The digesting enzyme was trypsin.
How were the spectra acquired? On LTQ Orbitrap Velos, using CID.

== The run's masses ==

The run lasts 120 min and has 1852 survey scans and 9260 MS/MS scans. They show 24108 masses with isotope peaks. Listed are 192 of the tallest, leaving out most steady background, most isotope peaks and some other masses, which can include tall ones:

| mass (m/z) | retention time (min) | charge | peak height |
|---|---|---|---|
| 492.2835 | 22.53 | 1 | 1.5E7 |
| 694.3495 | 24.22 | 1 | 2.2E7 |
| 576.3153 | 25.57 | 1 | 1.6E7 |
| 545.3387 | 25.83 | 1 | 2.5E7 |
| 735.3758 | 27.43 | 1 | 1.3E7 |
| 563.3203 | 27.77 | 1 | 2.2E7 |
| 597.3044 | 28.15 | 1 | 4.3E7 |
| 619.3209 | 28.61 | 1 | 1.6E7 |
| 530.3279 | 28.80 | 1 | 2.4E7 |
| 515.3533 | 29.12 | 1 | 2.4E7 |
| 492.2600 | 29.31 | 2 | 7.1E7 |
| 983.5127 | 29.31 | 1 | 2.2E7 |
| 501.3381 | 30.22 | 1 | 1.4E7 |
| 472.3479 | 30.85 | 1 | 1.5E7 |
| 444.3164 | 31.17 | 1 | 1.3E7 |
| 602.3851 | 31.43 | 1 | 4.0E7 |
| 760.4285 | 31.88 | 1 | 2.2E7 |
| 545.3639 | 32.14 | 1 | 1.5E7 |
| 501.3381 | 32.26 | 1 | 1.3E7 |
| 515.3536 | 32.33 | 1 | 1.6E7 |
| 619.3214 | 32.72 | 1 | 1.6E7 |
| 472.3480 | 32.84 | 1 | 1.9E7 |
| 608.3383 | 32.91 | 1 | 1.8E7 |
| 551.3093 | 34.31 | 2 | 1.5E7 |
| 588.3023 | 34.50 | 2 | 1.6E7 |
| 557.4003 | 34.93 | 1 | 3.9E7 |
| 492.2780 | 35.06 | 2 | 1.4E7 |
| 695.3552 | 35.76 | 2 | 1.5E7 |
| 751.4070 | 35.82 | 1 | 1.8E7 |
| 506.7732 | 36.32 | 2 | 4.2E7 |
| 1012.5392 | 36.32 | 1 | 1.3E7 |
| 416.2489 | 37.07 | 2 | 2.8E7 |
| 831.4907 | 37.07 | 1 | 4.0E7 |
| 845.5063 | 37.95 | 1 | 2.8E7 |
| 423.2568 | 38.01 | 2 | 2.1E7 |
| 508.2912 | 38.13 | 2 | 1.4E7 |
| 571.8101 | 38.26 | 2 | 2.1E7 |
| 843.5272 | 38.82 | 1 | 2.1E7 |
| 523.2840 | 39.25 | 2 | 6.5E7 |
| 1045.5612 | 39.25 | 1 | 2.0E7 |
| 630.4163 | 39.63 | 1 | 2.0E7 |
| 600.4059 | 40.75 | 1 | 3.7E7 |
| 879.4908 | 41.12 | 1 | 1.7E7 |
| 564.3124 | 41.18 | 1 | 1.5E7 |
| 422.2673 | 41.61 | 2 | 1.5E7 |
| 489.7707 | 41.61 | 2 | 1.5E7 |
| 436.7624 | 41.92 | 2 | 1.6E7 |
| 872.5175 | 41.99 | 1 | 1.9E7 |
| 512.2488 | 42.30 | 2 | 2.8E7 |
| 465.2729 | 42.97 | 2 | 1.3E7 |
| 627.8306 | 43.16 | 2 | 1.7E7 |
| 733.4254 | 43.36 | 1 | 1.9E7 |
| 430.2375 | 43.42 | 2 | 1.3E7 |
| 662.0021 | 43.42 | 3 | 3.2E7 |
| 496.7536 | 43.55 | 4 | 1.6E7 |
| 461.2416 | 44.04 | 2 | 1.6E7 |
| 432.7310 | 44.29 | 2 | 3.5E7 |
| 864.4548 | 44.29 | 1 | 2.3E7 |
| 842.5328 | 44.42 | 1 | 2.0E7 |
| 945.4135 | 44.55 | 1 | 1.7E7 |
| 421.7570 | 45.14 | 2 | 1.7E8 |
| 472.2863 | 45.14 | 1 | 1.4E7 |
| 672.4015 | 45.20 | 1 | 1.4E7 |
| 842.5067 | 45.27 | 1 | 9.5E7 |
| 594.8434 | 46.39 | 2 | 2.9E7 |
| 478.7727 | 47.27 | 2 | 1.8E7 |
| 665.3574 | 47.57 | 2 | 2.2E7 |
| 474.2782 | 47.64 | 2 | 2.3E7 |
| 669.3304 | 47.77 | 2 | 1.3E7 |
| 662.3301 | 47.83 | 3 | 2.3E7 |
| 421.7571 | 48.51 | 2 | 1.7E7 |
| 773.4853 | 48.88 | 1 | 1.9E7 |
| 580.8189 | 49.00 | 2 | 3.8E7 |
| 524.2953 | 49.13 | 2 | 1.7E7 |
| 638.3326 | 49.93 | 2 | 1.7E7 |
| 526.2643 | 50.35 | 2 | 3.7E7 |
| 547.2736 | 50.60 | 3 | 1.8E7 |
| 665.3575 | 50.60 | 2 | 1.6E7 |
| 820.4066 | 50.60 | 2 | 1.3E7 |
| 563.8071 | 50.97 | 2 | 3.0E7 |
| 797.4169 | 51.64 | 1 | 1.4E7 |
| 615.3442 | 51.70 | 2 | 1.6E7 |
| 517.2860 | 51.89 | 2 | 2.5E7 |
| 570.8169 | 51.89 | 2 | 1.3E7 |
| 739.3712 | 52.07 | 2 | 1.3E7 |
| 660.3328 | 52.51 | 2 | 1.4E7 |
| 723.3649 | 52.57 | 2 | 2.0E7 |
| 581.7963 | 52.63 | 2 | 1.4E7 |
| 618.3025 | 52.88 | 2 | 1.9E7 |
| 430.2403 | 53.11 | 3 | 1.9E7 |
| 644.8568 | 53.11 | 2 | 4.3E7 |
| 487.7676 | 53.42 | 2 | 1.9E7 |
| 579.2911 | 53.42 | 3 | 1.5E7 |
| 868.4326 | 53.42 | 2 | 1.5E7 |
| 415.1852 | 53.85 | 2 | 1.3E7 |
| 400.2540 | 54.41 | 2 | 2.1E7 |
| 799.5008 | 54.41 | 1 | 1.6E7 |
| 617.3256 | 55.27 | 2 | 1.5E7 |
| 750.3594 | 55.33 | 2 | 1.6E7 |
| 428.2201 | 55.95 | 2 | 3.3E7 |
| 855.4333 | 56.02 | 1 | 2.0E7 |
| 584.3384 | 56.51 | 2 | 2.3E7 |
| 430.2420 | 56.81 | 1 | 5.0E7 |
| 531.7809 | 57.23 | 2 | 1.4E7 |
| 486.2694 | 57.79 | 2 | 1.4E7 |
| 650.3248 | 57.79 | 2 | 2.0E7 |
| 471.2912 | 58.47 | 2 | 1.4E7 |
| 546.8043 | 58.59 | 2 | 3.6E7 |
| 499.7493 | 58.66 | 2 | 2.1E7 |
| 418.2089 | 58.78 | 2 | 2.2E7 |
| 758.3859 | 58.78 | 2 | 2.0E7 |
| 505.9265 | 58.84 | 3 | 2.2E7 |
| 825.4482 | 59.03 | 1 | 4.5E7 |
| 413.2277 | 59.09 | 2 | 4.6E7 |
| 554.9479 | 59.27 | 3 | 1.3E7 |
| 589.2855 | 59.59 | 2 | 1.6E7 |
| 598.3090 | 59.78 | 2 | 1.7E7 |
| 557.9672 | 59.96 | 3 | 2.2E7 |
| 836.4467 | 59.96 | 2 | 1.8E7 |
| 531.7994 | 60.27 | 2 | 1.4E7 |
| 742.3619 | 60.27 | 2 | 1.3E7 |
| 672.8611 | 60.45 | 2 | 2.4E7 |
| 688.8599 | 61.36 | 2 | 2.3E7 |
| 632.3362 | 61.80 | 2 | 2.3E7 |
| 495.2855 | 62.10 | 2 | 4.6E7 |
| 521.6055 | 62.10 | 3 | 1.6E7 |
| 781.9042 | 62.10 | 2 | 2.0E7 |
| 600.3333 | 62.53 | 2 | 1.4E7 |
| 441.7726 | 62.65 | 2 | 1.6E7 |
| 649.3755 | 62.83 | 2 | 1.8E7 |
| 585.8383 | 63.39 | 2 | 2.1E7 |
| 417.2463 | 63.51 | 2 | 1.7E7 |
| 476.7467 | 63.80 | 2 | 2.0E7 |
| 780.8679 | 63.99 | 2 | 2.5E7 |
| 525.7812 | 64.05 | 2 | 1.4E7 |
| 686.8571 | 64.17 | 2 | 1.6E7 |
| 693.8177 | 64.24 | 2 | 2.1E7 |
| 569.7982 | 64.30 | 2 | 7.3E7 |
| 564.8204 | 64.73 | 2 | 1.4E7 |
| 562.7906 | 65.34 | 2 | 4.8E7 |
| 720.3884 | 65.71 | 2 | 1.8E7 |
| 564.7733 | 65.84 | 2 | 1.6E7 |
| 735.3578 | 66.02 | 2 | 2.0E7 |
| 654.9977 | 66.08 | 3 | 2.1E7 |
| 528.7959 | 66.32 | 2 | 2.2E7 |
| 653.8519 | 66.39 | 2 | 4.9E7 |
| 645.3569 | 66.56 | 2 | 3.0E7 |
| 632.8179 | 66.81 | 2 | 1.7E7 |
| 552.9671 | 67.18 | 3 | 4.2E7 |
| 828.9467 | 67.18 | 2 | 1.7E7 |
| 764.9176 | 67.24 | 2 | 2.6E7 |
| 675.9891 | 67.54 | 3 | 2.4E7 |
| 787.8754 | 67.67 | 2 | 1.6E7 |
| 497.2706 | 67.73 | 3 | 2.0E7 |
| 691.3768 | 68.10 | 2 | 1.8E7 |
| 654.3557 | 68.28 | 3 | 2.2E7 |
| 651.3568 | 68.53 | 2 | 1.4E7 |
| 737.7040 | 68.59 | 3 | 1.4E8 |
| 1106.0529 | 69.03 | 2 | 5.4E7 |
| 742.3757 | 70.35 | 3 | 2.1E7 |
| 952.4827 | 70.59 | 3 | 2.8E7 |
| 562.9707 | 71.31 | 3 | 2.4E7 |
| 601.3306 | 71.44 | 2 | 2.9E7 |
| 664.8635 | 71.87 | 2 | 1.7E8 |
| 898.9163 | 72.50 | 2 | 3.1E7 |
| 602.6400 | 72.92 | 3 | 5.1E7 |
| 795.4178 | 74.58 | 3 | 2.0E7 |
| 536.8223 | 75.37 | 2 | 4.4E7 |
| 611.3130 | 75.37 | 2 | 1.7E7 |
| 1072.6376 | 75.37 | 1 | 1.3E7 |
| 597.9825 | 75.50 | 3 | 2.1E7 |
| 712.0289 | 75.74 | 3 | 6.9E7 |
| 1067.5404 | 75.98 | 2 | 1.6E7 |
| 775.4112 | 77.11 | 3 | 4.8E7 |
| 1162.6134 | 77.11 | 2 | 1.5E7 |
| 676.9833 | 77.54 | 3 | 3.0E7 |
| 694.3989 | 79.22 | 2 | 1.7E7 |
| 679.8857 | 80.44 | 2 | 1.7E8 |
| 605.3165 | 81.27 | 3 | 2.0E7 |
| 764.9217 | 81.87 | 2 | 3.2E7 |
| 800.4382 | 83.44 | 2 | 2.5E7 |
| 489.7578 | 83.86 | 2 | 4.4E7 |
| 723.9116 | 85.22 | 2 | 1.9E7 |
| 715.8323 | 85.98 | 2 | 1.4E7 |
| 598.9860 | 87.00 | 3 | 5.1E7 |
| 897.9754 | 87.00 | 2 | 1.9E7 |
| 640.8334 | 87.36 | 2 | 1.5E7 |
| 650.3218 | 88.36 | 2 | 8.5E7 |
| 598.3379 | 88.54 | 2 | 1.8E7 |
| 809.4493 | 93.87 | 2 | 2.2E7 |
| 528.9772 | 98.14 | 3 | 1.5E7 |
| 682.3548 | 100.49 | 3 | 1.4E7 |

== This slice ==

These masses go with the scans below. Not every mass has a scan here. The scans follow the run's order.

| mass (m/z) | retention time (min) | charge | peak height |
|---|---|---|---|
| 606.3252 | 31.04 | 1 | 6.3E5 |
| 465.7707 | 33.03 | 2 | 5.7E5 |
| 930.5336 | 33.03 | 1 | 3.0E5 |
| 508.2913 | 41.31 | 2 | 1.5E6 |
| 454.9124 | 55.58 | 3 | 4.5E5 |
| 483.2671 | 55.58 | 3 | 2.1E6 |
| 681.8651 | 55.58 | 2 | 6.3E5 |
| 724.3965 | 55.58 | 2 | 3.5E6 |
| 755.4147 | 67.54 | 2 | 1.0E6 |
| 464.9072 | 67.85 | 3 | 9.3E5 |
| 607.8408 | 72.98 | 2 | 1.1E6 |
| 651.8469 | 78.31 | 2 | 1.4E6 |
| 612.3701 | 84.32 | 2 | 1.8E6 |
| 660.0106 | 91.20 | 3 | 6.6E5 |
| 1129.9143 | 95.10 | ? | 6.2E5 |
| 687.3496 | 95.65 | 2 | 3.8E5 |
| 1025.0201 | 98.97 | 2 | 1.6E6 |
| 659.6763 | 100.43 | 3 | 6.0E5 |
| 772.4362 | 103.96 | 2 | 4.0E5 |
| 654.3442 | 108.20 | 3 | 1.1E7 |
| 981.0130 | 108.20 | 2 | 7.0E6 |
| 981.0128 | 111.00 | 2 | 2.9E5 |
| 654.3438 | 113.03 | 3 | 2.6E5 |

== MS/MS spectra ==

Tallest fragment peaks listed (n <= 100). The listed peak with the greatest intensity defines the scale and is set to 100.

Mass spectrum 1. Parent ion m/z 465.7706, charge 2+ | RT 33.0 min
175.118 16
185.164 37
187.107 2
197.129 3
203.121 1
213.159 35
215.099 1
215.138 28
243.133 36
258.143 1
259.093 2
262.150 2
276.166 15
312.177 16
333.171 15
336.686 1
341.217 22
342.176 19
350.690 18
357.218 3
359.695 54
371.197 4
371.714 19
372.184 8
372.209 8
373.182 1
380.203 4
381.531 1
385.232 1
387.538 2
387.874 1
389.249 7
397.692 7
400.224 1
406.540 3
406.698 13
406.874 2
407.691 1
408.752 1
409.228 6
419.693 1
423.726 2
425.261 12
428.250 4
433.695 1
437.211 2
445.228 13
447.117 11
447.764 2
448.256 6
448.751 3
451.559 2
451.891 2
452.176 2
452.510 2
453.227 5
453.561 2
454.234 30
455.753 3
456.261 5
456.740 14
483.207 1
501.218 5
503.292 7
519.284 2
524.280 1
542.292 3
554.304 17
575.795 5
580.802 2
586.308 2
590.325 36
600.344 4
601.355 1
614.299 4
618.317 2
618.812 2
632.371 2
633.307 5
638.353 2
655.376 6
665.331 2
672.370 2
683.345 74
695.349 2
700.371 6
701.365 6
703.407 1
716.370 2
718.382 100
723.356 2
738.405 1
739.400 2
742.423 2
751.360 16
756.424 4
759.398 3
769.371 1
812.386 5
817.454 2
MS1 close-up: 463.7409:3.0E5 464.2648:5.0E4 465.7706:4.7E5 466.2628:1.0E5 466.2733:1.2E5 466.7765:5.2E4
Candidate sequences:
1. IVQSNLTR (confidence 99%)
Fragment assignments: 175.118 y1; 185.164 a2; 197.129 LT-H2O internal; 213.159 b2; 215.138 LT internal; 276.166 y2; 341.217 b3; 350.690 y6-H2O++; 359.695 y6++; 389.249 y3; 400.224 y7-H2O++; 409.228 y7++; 428.250 b4; 503.292 y4; 524.280 b5-H2O; 542.292 b5; 590.325 y5; 638.353 b6-NH3; 655.376 b6; 700.371 y6-H2O; 718.382 y6; 739.400 b7-NH3; 756.424 b7; 817.454 y7

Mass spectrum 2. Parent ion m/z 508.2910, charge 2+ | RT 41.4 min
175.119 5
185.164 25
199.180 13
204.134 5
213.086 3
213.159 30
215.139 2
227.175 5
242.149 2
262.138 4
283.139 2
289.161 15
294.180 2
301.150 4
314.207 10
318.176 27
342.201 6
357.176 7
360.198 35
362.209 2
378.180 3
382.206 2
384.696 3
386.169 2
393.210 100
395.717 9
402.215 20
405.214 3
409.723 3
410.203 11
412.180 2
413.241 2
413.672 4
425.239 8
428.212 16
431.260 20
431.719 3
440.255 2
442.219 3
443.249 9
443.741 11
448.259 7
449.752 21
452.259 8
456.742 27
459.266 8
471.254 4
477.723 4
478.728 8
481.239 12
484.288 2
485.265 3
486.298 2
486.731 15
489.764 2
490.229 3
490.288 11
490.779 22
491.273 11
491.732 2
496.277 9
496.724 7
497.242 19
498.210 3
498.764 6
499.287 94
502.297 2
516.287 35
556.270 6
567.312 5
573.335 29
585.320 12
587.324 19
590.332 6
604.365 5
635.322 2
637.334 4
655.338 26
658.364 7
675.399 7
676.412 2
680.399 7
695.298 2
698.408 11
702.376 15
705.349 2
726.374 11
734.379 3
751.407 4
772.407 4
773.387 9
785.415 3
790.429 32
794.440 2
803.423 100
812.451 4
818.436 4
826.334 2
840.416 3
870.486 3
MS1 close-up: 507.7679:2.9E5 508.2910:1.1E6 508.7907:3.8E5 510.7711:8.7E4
Candidate sequences:
1. VLTEAAINGK (confidence 99%)
Fragment assignments: 185.164 a2; 204.134 y2; 213.159 b2; 215.139 LT internal; 301.150 y3-NH3; 314.207 b3; 318.176 y3; 393.210 y8-H2O++; 402.215 y8++; 425.239 b4-H2O; 431.260 y4; 443.249 b4; 449.752 y9-H2O++; 496.277 b5-H2O; 499.287 prec-H2O++; 502.297 y5; 567.312 b6-H2O; 573.335 y6; 585.320 b6; 680.399 b7-H2O; 698.408 b7; 702.376 y7; 785.415 y8-H2O; 794.440 b8-H2O; 803.423 y8; 812.451 b8

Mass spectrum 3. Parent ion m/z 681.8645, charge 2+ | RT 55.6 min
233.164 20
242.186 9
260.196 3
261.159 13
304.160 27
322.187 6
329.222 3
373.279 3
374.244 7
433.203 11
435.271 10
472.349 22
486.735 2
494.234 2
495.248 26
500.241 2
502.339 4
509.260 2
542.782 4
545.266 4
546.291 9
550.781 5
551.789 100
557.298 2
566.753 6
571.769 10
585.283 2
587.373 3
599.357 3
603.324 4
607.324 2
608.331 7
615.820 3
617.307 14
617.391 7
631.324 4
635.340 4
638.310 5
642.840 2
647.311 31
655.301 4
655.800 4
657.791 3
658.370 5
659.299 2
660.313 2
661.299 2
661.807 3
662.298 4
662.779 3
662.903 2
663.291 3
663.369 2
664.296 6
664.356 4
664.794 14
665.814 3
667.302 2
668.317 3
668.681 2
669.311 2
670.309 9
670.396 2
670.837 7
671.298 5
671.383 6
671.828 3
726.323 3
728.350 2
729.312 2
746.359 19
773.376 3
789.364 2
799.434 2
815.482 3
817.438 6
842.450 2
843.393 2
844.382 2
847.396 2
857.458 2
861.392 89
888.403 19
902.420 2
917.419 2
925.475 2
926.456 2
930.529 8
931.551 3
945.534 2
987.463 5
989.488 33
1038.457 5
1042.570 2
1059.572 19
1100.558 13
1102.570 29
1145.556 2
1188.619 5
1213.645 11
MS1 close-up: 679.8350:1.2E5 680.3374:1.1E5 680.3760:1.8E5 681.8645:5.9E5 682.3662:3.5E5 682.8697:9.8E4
Candidate sequences:
1. FILKDEAIEER (confidence 99%)
Fragment assignments: 233.164 a2; 242.186 LK internal; 261.159 b2; 304.160 y2; 374.244 b3; 433.203 y3; 486.735 y8-NH3++; 495.248 y8++; 502.339 b4; 542.782 y9-H2O++; 546.291 y4; 551.789 y9++; 599.357 b5-H2O; 608.331 y10++; 728.350 y6-H2O; 746.359 y6; 799.434 b7-H2O; 817.438 b7; 861.392 y7; 930.529 b8; 989.488 y8; 1059.572 b9; 1102.570 y9; 1188.619 b10

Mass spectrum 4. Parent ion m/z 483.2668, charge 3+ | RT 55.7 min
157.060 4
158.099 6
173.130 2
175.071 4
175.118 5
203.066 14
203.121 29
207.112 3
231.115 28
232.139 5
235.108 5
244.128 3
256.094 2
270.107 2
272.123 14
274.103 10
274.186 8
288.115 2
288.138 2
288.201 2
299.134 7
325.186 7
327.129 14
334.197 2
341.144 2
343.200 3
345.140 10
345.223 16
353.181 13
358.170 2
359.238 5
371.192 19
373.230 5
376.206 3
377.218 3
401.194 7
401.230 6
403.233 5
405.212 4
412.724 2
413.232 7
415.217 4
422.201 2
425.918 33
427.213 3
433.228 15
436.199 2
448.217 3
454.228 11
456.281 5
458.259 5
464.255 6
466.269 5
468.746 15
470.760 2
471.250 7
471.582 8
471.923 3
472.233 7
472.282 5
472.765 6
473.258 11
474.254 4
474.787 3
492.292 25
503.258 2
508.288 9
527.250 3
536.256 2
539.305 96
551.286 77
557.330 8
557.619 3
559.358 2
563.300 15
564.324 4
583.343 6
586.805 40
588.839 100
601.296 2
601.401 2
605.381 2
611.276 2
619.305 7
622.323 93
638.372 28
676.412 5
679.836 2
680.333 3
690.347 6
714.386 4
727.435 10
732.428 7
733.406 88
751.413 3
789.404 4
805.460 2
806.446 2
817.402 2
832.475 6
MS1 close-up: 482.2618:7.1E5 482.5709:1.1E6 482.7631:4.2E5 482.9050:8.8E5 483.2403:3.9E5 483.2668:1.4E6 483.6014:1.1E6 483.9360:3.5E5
Candidate sequences:
1. GDVVLVNDKYGIR (confidence 99%)
Fragment assignments: 175.118 y1; 244.128 a3; 272.123 b3; 288.201 y2; 345.223 y3; 353.181 b4-H2O; 358.170 NDK internal; 371.192 b4; 376.206 y6++; 425.918 y11+++; 433.228 y7++; 466.269 b5-H2O; 470.760 b9++; 474.254 y8-NH3++; 508.288 y4; 539.305 y9++; 583.343 b6; 588.839 y10++; 638.372 y11++; 751.413 y6

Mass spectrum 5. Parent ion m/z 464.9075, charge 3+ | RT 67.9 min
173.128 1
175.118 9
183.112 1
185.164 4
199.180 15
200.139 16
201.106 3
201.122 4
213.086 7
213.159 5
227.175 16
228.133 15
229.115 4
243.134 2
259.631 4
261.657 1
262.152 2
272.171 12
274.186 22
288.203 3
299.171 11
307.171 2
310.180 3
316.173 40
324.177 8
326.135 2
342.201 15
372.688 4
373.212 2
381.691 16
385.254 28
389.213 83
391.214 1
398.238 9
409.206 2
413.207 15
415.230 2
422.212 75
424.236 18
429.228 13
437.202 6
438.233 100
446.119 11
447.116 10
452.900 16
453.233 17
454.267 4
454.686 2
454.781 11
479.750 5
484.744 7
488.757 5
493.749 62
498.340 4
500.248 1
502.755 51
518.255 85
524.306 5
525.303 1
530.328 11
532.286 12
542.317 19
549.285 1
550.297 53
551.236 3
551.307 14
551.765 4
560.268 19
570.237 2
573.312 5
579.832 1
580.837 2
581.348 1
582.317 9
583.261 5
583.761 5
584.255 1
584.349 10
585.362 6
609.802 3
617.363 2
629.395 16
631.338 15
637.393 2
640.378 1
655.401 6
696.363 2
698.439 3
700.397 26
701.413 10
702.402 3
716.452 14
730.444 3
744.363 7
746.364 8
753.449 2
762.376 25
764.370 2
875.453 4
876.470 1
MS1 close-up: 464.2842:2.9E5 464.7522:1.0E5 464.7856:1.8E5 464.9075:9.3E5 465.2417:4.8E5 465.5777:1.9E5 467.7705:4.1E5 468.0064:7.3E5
Candidate sequences:
1. EHLGLPDLEDVR (confidence 98%)
Fragment assignments: 175.118 y1; 201.122 DL-CO internal; 213.086 PD internal; 229.115 DL internal; 243.134 LE internal; 259.631 y4++; 274.186 y2; 307.171 y5-H2O++; 316.173 y5++; 324.177 b6++; 372.688 b7-H2O++; 381.691 b7++; 389.213 y3; 413.207 y7-H2O++; 422.212 y7++; 429.228 b8-H2O++; 438.233 b8++; 493.749 b9-H2O++; 500.248 y4-H2O; 502.755 b9++; 518.255 y4; 532.286 b5-H2O; 550.297 b5; 560.268 b10++; 570.237 PDLED internal; 609.802 b11++; 631.338 y5; 744.363 b7-H2O; 746.364 y6; 762.376 b7; 875.453 b8

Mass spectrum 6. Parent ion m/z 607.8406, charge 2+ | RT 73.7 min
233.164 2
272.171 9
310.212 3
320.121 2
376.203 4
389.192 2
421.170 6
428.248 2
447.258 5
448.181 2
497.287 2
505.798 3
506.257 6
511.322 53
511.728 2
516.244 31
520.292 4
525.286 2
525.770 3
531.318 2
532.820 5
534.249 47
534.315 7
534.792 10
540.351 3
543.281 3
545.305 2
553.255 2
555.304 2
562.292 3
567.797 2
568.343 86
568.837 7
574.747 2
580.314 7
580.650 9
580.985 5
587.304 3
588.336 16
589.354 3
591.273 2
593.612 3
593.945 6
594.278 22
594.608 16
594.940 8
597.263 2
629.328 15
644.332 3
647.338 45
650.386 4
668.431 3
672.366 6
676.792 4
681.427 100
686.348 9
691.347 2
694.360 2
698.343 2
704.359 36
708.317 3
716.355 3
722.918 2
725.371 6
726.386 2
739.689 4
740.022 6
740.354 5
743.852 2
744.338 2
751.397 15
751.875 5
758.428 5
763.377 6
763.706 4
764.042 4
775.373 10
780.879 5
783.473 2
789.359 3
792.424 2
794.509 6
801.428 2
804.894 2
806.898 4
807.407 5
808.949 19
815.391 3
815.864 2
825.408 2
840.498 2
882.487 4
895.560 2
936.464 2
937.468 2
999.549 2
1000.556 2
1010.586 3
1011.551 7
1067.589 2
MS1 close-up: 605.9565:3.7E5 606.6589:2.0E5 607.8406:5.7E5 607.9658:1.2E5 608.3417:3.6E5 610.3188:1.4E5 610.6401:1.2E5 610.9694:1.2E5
Candidate sequences:
1. GFDTIIGPPLGK (confidence 99%)
Fragment assignments: 320.121 b3; 421.170 b4; 497.287 y10-NH3++; 505.798 y10++; 506.257 a5; 511.322 y5; 516.244 b5-H2O; 534.249 b5; 568.343 y6; 629.328 b6-H2O; 647.338 b6; 681.427 y7; 686.348 b7-H2O; 704.359 b7; 794.509 y8; 895.560 y9; 1010.586 y10; 1011.551 b10

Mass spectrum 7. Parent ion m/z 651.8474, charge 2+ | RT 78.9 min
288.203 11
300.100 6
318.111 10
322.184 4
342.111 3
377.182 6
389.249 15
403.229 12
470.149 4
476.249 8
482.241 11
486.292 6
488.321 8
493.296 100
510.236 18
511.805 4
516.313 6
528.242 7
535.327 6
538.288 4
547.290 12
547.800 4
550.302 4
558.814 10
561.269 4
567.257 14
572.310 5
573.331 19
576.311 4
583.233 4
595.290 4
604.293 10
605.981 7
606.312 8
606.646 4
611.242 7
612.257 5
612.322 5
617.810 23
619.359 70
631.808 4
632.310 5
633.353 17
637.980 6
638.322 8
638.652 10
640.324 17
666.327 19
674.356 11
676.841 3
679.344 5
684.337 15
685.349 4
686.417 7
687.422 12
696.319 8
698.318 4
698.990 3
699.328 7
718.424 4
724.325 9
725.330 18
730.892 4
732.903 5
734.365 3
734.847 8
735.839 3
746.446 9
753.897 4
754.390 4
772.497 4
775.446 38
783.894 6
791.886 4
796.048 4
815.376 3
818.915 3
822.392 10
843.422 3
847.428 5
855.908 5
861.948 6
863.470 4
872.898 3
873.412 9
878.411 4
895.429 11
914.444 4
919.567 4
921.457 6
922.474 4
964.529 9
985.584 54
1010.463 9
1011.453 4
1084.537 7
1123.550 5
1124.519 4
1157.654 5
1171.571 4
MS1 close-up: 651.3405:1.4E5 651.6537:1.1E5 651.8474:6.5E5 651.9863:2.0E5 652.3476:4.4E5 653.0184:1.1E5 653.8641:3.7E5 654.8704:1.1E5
Candidate sequences:
1. EGMPIGVMVTLR (confidence 99%)
Fragment assignments: 288.203 y2; 300.100 b3-H2O; 318.111 b3; 389.249 y3; 488.321 y4; 493.296 y9++; 510.236 b5-H2O; 528.242 b5; 550.302 y10-NH3++; 558.814 y10++; 567.257 b6-H2O; 619.359 y5; 666.327 b7-H2O; 684.337 b7; 718.424 y6; 775.446 y7; 815.376 b8; 914.444 b9; 985.584 y9

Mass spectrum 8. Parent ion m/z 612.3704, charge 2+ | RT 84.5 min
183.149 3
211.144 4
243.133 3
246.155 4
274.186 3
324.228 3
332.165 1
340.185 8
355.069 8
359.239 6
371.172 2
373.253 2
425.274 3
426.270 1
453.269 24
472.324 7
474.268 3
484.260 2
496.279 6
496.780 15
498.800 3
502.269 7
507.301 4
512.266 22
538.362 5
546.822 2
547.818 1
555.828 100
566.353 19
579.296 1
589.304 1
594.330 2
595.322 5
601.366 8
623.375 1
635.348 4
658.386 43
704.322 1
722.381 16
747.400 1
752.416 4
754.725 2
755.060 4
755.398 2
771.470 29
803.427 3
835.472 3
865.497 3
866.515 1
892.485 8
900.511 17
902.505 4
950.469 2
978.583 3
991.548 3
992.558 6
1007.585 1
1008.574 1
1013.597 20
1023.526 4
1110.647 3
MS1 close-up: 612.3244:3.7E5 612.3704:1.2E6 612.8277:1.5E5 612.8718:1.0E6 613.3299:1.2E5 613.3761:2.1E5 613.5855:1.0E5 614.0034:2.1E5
Candidate sequences:
1. IPLEIGELIAR (confidence 99%)
Fragment assignments: 183.149 a2; 211.144 b2; 243.133 LE internal; 246.155 y2; 324.228 b3; 340.185 PLE internal; 359.239 y3; 425.274 a4; 453.269 b4; 472.324 y4; 507.301 y9++; 538.362 a5; 546.822 y10-H2O++; 555.828 y10++; 566.353 b5; 601.366 y5; 623.375 b6; 658.386 y6; 752.416 b7; 771.470 y7; 865.497 b8; 900.511 y8; 978.583 b9; 1013.597 y9; 1110.647 y10

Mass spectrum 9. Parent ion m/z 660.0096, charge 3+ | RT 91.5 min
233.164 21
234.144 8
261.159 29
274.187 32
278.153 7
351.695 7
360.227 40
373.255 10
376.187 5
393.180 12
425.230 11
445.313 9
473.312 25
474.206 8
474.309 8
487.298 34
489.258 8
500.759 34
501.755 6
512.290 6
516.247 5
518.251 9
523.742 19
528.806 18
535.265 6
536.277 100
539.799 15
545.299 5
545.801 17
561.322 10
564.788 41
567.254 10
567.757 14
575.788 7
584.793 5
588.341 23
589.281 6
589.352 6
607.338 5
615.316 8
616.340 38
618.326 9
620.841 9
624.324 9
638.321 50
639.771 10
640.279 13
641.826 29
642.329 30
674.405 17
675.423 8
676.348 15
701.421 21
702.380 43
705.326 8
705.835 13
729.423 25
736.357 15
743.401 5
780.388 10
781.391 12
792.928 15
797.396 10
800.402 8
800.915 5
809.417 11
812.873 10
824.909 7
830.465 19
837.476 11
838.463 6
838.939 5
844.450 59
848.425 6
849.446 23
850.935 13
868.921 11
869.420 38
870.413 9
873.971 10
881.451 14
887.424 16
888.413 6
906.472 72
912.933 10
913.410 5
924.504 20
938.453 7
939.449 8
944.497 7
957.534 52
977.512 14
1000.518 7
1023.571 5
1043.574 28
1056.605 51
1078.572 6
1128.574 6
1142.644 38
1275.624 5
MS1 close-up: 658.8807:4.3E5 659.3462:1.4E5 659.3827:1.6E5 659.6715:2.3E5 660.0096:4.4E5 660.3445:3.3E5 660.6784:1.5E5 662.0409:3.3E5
Candidate sequences:
1. GVVEAM(ox)AGGVLAGFPIVDMK with an M+1 precursor (confidence 90%)
Fragment assignments: 278.153 y2; 351.695 y6++; 393.180 y3; 425.230 y7++; 489.258 y9++; 545.801 y10++; 702.380 y6; 849.446 y7; 869.420 b10-H2O; 887.424 b10; 906.472 y8; 977.512 y9; 1000.518 b11; 1128.574 b13; 1275.624 b14

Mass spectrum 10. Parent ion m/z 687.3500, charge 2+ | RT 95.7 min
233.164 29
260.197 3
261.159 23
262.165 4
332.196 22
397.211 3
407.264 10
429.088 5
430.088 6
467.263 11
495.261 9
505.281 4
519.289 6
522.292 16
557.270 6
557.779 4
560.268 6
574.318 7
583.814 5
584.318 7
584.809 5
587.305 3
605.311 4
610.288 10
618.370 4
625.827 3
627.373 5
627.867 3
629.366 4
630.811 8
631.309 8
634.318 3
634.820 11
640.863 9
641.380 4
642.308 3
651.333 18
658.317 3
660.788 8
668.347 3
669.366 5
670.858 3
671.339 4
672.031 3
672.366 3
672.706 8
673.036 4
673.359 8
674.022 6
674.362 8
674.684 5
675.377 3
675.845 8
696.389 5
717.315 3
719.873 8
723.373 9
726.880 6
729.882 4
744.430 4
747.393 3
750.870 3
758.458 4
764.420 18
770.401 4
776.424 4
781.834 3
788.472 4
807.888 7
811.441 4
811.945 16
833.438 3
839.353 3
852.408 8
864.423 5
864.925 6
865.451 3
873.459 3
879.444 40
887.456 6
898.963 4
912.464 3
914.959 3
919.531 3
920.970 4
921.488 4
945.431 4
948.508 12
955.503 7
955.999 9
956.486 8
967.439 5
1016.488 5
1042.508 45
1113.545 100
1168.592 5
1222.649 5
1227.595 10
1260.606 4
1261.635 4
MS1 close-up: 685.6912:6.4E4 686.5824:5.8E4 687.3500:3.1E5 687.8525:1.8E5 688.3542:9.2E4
Candidate sequences:
1. LFAYDLEDFIK (confidence 99%)
Fragment assignments: 233.164 a2; 260.197 y2; 261.159 b2; 332.196 b3; 407.264 y3; 467.263 a4; 495.261 b4; 522.292 y4; 557.270 y9++; 610.288 b5; 630.811 y10++; 631.309 y10++ isotope; 651.333 y5; 723.373 b6; 747.393 y6-NH3; 764.420 y6; 852.408 b7; 879.444 y7; 967.439 b8; 1042.508 y8; 1113.545 y9; 1227.595 b10; 1260.606 y10

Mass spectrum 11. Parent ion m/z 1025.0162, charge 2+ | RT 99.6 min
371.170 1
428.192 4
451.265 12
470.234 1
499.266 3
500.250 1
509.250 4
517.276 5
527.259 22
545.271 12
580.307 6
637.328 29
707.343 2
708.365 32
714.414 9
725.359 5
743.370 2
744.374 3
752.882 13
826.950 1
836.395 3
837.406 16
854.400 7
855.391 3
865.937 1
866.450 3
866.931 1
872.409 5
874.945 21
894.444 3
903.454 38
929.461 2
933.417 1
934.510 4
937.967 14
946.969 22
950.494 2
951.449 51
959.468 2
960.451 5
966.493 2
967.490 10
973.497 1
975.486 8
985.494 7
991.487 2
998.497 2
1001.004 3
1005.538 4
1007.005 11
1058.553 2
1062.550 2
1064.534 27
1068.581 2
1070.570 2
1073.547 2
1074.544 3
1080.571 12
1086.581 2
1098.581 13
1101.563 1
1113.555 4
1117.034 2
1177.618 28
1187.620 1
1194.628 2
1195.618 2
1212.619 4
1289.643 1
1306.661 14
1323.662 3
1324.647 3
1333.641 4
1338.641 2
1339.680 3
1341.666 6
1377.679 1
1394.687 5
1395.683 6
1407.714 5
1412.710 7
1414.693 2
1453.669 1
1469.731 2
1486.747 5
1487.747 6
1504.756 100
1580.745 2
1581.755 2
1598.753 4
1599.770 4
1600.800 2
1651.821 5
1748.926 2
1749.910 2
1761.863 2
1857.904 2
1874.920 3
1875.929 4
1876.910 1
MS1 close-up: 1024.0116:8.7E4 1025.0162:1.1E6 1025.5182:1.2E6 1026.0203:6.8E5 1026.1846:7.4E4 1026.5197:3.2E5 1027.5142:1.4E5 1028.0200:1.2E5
Candidate sequences:
1. VGSGPFPTELINEAGEYLR (confidence 99%)
Fragment assignments: 451.265 y3; 517.276 a6; 527.259 b6-H2O; 545.271 b6; 580.307 y4; 637.328 y5; 708.365 y6; 725.359 b8-H2O; 743.370 b8; 744.374 y13-NH3++; 752.882 y13++; 837.406 y7; 854.400 b9-H2O; 865.937 y15-H2O++; 872.409 b9; 874.945 y15++; 894.444 y16-H2O++; 903.454 y16++; 937.967 y17-H2O++; 946.969 y17++; 951.449 y8; 967.490 b10-H2O; 975.486 y18++; 985.494 b10; 1064.534 y9; 1080.571 b11-H2O; 1098.581 b11; 1177.618 y10; 1212.619 b12; 1289.643 y11-NH3; 1306.661 y11; 1323.662 b13-H2O; 1324.647 b13-NH3; 1341.666 b13; 1394.687 b14-H2O; 1395.683 b14-NH3; 1407.714 y12; 1412.710 b14; 1469.731 b15; 1486.747 y13-H2O; 1487.747 y13-NH3; 1504.756 y13; 1580.745 b16-H2O; 1581.755 b16-H2O isotope; 1598.753 b16; 1599.770 b16 isotope; 1651.821 y14; 1874.920 b18; 1875.929 b18 isotope

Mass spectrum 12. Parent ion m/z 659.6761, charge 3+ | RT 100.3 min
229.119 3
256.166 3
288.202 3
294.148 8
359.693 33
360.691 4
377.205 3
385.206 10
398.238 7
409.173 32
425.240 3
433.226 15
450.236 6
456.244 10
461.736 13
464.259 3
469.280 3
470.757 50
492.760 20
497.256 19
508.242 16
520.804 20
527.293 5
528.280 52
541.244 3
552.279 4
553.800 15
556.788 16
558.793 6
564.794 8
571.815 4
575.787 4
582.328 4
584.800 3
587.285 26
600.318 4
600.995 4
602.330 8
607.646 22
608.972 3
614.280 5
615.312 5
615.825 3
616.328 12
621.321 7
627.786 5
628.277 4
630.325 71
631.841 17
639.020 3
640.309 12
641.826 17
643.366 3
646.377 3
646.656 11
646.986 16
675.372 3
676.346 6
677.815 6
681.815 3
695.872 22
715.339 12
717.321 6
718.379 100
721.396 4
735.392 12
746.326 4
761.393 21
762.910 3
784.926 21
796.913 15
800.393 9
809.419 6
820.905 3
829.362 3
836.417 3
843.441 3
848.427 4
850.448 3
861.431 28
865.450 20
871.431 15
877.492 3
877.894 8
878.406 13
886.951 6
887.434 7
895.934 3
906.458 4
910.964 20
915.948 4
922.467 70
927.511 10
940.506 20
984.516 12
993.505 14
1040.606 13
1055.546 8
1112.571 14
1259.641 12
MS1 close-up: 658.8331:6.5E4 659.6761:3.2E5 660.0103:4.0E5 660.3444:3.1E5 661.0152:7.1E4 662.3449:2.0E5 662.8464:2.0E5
Candidate sequences:
1. GVVEAMAGGVLAGFPIVDM(ox)K (confidence 99%)
Fragment assignments: 229.119 VE internal; 256.166 b3; 294.148 y2; 359.693 y6++; 385.206 b4; 409.173 y3; 425.240 PIVD internal; 433.226 y7++; 456.244 b5; 461.736 y8++; 497.256 y9++; 508.242 y4; 553.800 y10++; 587.285 b6; 607.646 y18+++; 621.321 y5; 631.841 y12++; 640.309 b7-H2O; 695.872 y14++; 715.339 b8; 718.379 y6; 761.393 y15++; 796.913 y16++; 843.441 a10; 848.427 y7-NH3; 861.431 y17++; 865.450 y7; 871.431 b10; 910.964 y18++; 922.467 y8; 984.516 b11; 993.505 y9; 1055.546 b12; 1112.571 b13; 1259.641 b14

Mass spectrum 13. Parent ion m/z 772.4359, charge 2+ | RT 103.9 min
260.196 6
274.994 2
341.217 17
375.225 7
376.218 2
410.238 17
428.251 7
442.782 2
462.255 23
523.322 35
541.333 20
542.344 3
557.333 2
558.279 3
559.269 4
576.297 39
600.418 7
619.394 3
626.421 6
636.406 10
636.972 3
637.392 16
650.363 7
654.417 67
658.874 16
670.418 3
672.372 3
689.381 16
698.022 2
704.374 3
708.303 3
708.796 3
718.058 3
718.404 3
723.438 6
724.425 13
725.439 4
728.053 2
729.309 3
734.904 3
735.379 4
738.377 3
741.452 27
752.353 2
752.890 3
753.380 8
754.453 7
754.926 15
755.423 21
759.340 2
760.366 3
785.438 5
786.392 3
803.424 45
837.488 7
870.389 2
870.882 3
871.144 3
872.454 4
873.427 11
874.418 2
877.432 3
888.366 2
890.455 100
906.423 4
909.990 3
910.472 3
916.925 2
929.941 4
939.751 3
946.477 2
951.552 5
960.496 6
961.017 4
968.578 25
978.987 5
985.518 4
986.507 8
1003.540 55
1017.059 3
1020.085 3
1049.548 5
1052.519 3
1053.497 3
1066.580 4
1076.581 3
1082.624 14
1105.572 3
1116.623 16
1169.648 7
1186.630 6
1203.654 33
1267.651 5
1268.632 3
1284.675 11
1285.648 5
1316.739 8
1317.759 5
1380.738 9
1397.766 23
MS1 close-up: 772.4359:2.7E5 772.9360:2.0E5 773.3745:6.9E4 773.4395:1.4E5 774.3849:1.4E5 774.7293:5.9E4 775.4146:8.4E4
Candidate sequences:
1. NLLSLISNLNSDIK (confidence 99%)
Fragment assignments: 260.196 y2; 341.217 b3; 375.225 y3; 410.238 b4-H2O; 428.251 b4; 462.255 y4; 523.322 b5-H2O; 541.333 b5; 559.269 y5-NH3; 576.297 y5; 626.421 a6; 636.406 b6-H2O; 637.392 b6-NH3; 650.363 y12-NH3++; 654.417 b6; 658.874 y12++; 689.381 y6; 723.438 b7-H2O; 724.425 b7-NH3; 741.452 b7; 786.392 y7-NH3; 803.424 y7; 837.488 b8-H2O; 872.454 y8-H2O; 873.427 y8-NH3; 890.455 y8; 951.552 b9-NH3; 968.578 b9; 986.507 y9-NH3; 1003.540 y9; 1082.624 b10; 1116.623 y10; 1169.648 b11; 1186.630 y11-NH3; 1203.654 y11; 1267.651 b12-NH3; 1284.675 b12; 1316.739 y12; 1380.738 b13-NH3; 1397.766 b13

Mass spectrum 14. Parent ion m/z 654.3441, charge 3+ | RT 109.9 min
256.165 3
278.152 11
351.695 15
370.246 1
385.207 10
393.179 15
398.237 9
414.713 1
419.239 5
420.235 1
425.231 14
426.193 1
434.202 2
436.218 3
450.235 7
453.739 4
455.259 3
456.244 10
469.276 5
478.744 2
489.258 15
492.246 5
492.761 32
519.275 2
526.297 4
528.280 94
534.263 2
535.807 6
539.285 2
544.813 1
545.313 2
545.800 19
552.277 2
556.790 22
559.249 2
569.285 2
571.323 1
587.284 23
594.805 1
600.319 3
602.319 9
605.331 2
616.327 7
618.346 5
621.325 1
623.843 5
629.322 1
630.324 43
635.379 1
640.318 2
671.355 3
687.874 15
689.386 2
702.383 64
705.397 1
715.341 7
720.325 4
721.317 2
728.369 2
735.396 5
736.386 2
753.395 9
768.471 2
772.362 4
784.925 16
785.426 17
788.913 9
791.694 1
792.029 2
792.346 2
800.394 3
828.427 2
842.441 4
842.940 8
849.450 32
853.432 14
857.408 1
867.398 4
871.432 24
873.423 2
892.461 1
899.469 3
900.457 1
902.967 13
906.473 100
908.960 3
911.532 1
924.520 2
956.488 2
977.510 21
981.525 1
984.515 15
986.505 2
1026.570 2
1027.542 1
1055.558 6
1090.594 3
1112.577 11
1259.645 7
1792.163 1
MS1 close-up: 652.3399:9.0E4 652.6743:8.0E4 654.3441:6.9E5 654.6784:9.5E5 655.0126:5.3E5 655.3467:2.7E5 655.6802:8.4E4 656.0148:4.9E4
Against scan 12, this peptide measures about 16.00 Da lighter. The peaks in common include scan 12's b5, b6, b8, b10, b11, b12, b13 and b14. Shifted by that mass: that scan's y2 to 278.152, y3 to 393.179, y4 to 492.246, y5 to 605.331, y6 to 702.383.
Candidate sequences:
1. GVVEAMAGGVLAGFPIVDMK (confidence 99%)
Fragment assignments: 256.165 b3; 278.152 y2; 351.695 y6++; 385.207 b4; 393.179 y3; 425.231 y7++; 453.739 y8++; 456.244 b5; 489.258 y9++; 492.246 y4; 545.800 y10++; 587.284 b6; 605.331 y5; 623.843 y12++; 687.874 y14++; 702.383 y6; 715.341 b8; 753.395 y15++; 772.362 b9; 788.913 y16++; 849.450 y7; 853.432 y17++; 871.432 b10; 902.967 y18++; 906.473 y8; 977.510 y9; 984.515 b11; 1055.558 b12; 1090.594 y10; 1112.577 b13; 1259.645 b14

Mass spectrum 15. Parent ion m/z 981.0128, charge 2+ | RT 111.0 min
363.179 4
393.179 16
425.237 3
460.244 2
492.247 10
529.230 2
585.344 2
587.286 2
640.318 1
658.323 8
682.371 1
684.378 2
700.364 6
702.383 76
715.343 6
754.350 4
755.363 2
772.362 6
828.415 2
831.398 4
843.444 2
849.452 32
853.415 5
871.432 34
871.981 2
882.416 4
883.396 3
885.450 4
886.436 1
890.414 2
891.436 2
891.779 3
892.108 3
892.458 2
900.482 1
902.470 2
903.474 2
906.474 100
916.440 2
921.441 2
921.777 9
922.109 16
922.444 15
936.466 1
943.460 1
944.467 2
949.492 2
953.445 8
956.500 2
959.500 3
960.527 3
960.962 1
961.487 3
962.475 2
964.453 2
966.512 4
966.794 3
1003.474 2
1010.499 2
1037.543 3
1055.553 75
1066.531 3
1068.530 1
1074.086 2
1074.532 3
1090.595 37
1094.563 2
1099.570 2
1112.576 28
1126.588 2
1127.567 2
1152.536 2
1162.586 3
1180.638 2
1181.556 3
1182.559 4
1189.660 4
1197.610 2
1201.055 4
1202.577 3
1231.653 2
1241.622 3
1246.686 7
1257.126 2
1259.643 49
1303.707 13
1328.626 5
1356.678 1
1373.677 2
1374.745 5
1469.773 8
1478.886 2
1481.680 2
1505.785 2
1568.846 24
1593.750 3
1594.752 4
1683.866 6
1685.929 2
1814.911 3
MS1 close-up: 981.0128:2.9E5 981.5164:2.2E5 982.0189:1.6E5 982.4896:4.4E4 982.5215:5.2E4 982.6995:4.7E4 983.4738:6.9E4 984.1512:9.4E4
Same neutral mass as scan 14, in a different charge state. The peaks in common include scan 14's b13, b14, y3, y4, y6, y7, y8 and y10.
Candidate sequences:
1. GVVEAMAGGVLAGFPIVDMK (confidence 99%)
Fragment assignments: 393.179 y3; 425.237 PIVD internal; 492.247 y4; 587.286 b6; 658.323 b7; 684.378 y6-H2O; 702.383 y6; 715.343 b8; 754.350 b9-H2O; 772.362 b9; 849.452 y7; 853.415 b10-H2O; 871.432 b10; 906.474 y8; 959.500 y9-H2O; 966.512 b11-H2O; 1037.543 b12-H2O; 1055.553 b12; 1090.595 y10; 1094.563 b13-H2O; 1112.576 b13; 1189.660 y11; 1231.653 a14; 1241.622 b14-H2O; 1246.686 y12; 1259.643 b14; 1303.707 y13; 1374.745 y14; 1469.773 b16; 1505.785 y15; 1568.846 b17; 1683.866 b18; 1814.911 b19

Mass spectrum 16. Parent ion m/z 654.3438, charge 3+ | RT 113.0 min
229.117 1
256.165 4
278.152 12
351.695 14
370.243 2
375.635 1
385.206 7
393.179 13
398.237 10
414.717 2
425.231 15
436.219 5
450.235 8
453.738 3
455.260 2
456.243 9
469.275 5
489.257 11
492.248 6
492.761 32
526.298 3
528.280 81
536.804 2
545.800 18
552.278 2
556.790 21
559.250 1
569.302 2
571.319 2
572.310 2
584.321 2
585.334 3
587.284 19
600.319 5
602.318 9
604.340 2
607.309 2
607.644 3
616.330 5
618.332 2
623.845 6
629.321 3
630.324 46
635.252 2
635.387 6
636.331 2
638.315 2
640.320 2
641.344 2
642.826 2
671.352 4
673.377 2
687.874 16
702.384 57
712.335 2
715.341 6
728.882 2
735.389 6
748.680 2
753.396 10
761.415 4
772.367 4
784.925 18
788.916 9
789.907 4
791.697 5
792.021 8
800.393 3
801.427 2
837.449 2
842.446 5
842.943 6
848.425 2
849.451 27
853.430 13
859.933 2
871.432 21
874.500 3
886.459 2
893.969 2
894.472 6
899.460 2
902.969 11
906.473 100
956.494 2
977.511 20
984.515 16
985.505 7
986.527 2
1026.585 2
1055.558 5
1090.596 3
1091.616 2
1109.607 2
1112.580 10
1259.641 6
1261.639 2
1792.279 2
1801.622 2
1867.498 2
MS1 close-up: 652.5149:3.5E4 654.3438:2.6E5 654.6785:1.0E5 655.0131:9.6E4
The same precursor as scan 14, but 3 min later. Shared peaks include scan 14's y10, y10++, y12++, y14++, y15++, y16++, y17++ and y18++.
Candidate sequences:
1. GVVEAMAGGVLAGFPIVDMK (confidence 99%)
Fragment assignments: 229.117 VE internal; 256.165 b3; 278.152 y2; 351.695 y6++; 385.206 b4; 393.179 y3; 425.231 y7++; 453.738 y8++; 456.243 b5; 489.257 y9++; 492.248 y4; 545.800 y10++; 587.284 b6; 602.318 y18+++; 623.845 y12++; 687.874 y14++; 702.384 y6; 715.341 b8; 753.396 y15++; 772.367 b9; 788.916 y16++; 849.451 y7; 853.430 y17++; 871.432 b10; 893.969 y18-H2O++; 902.969 y18++; 906.473 y8; 977.511 y9; 984.515 b11; 1055.558 b12; 1090.596 y10; 1112.580 b13; 1259.641 b14

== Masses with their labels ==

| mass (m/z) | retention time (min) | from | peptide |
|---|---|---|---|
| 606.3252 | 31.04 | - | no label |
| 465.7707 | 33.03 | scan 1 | IVQSNLTR |
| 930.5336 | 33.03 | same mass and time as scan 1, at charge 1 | IVQSNLTR |
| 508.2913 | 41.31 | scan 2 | VLTEAAINGK |
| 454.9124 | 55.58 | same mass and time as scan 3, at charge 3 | FILKDEAIEER |
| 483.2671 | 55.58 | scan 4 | GDVVLVNDKYGIR |
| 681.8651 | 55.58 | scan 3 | FILKDEAIEER |
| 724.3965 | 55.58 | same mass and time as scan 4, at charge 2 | GDVVLVNDKYGIR |
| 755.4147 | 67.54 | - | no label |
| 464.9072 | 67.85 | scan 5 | EHLGLPDLEDVR |
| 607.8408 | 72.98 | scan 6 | GFDTIIGPPLGK |
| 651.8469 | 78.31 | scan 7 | EGMPIGVMVTLR |
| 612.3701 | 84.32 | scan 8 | IPLEIGELIAR |
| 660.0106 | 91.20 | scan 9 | GVVEAM(ox)AGGVLAGFPIVDMK with an M+1 precursor |
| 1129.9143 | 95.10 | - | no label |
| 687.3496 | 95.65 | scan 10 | LFAYDLEDFIK |
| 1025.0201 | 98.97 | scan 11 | VGSGPFPTELINEAGEYLR |
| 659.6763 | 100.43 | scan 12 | GVVEAMAGGVLAGFPIVDM(ox)K |
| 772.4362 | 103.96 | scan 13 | NLLSLISNLNSDIK |
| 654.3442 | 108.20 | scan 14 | GVVEAMAGGVLAGFPIVDMK |
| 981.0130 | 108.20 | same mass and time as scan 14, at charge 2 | GVVEAMAGGVLAGFPIVDMK |
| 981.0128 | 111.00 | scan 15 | GVVEAMAGGVLAGFPIVDMK |
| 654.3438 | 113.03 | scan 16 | GVVEAMAGGVLAGFPIVDMK |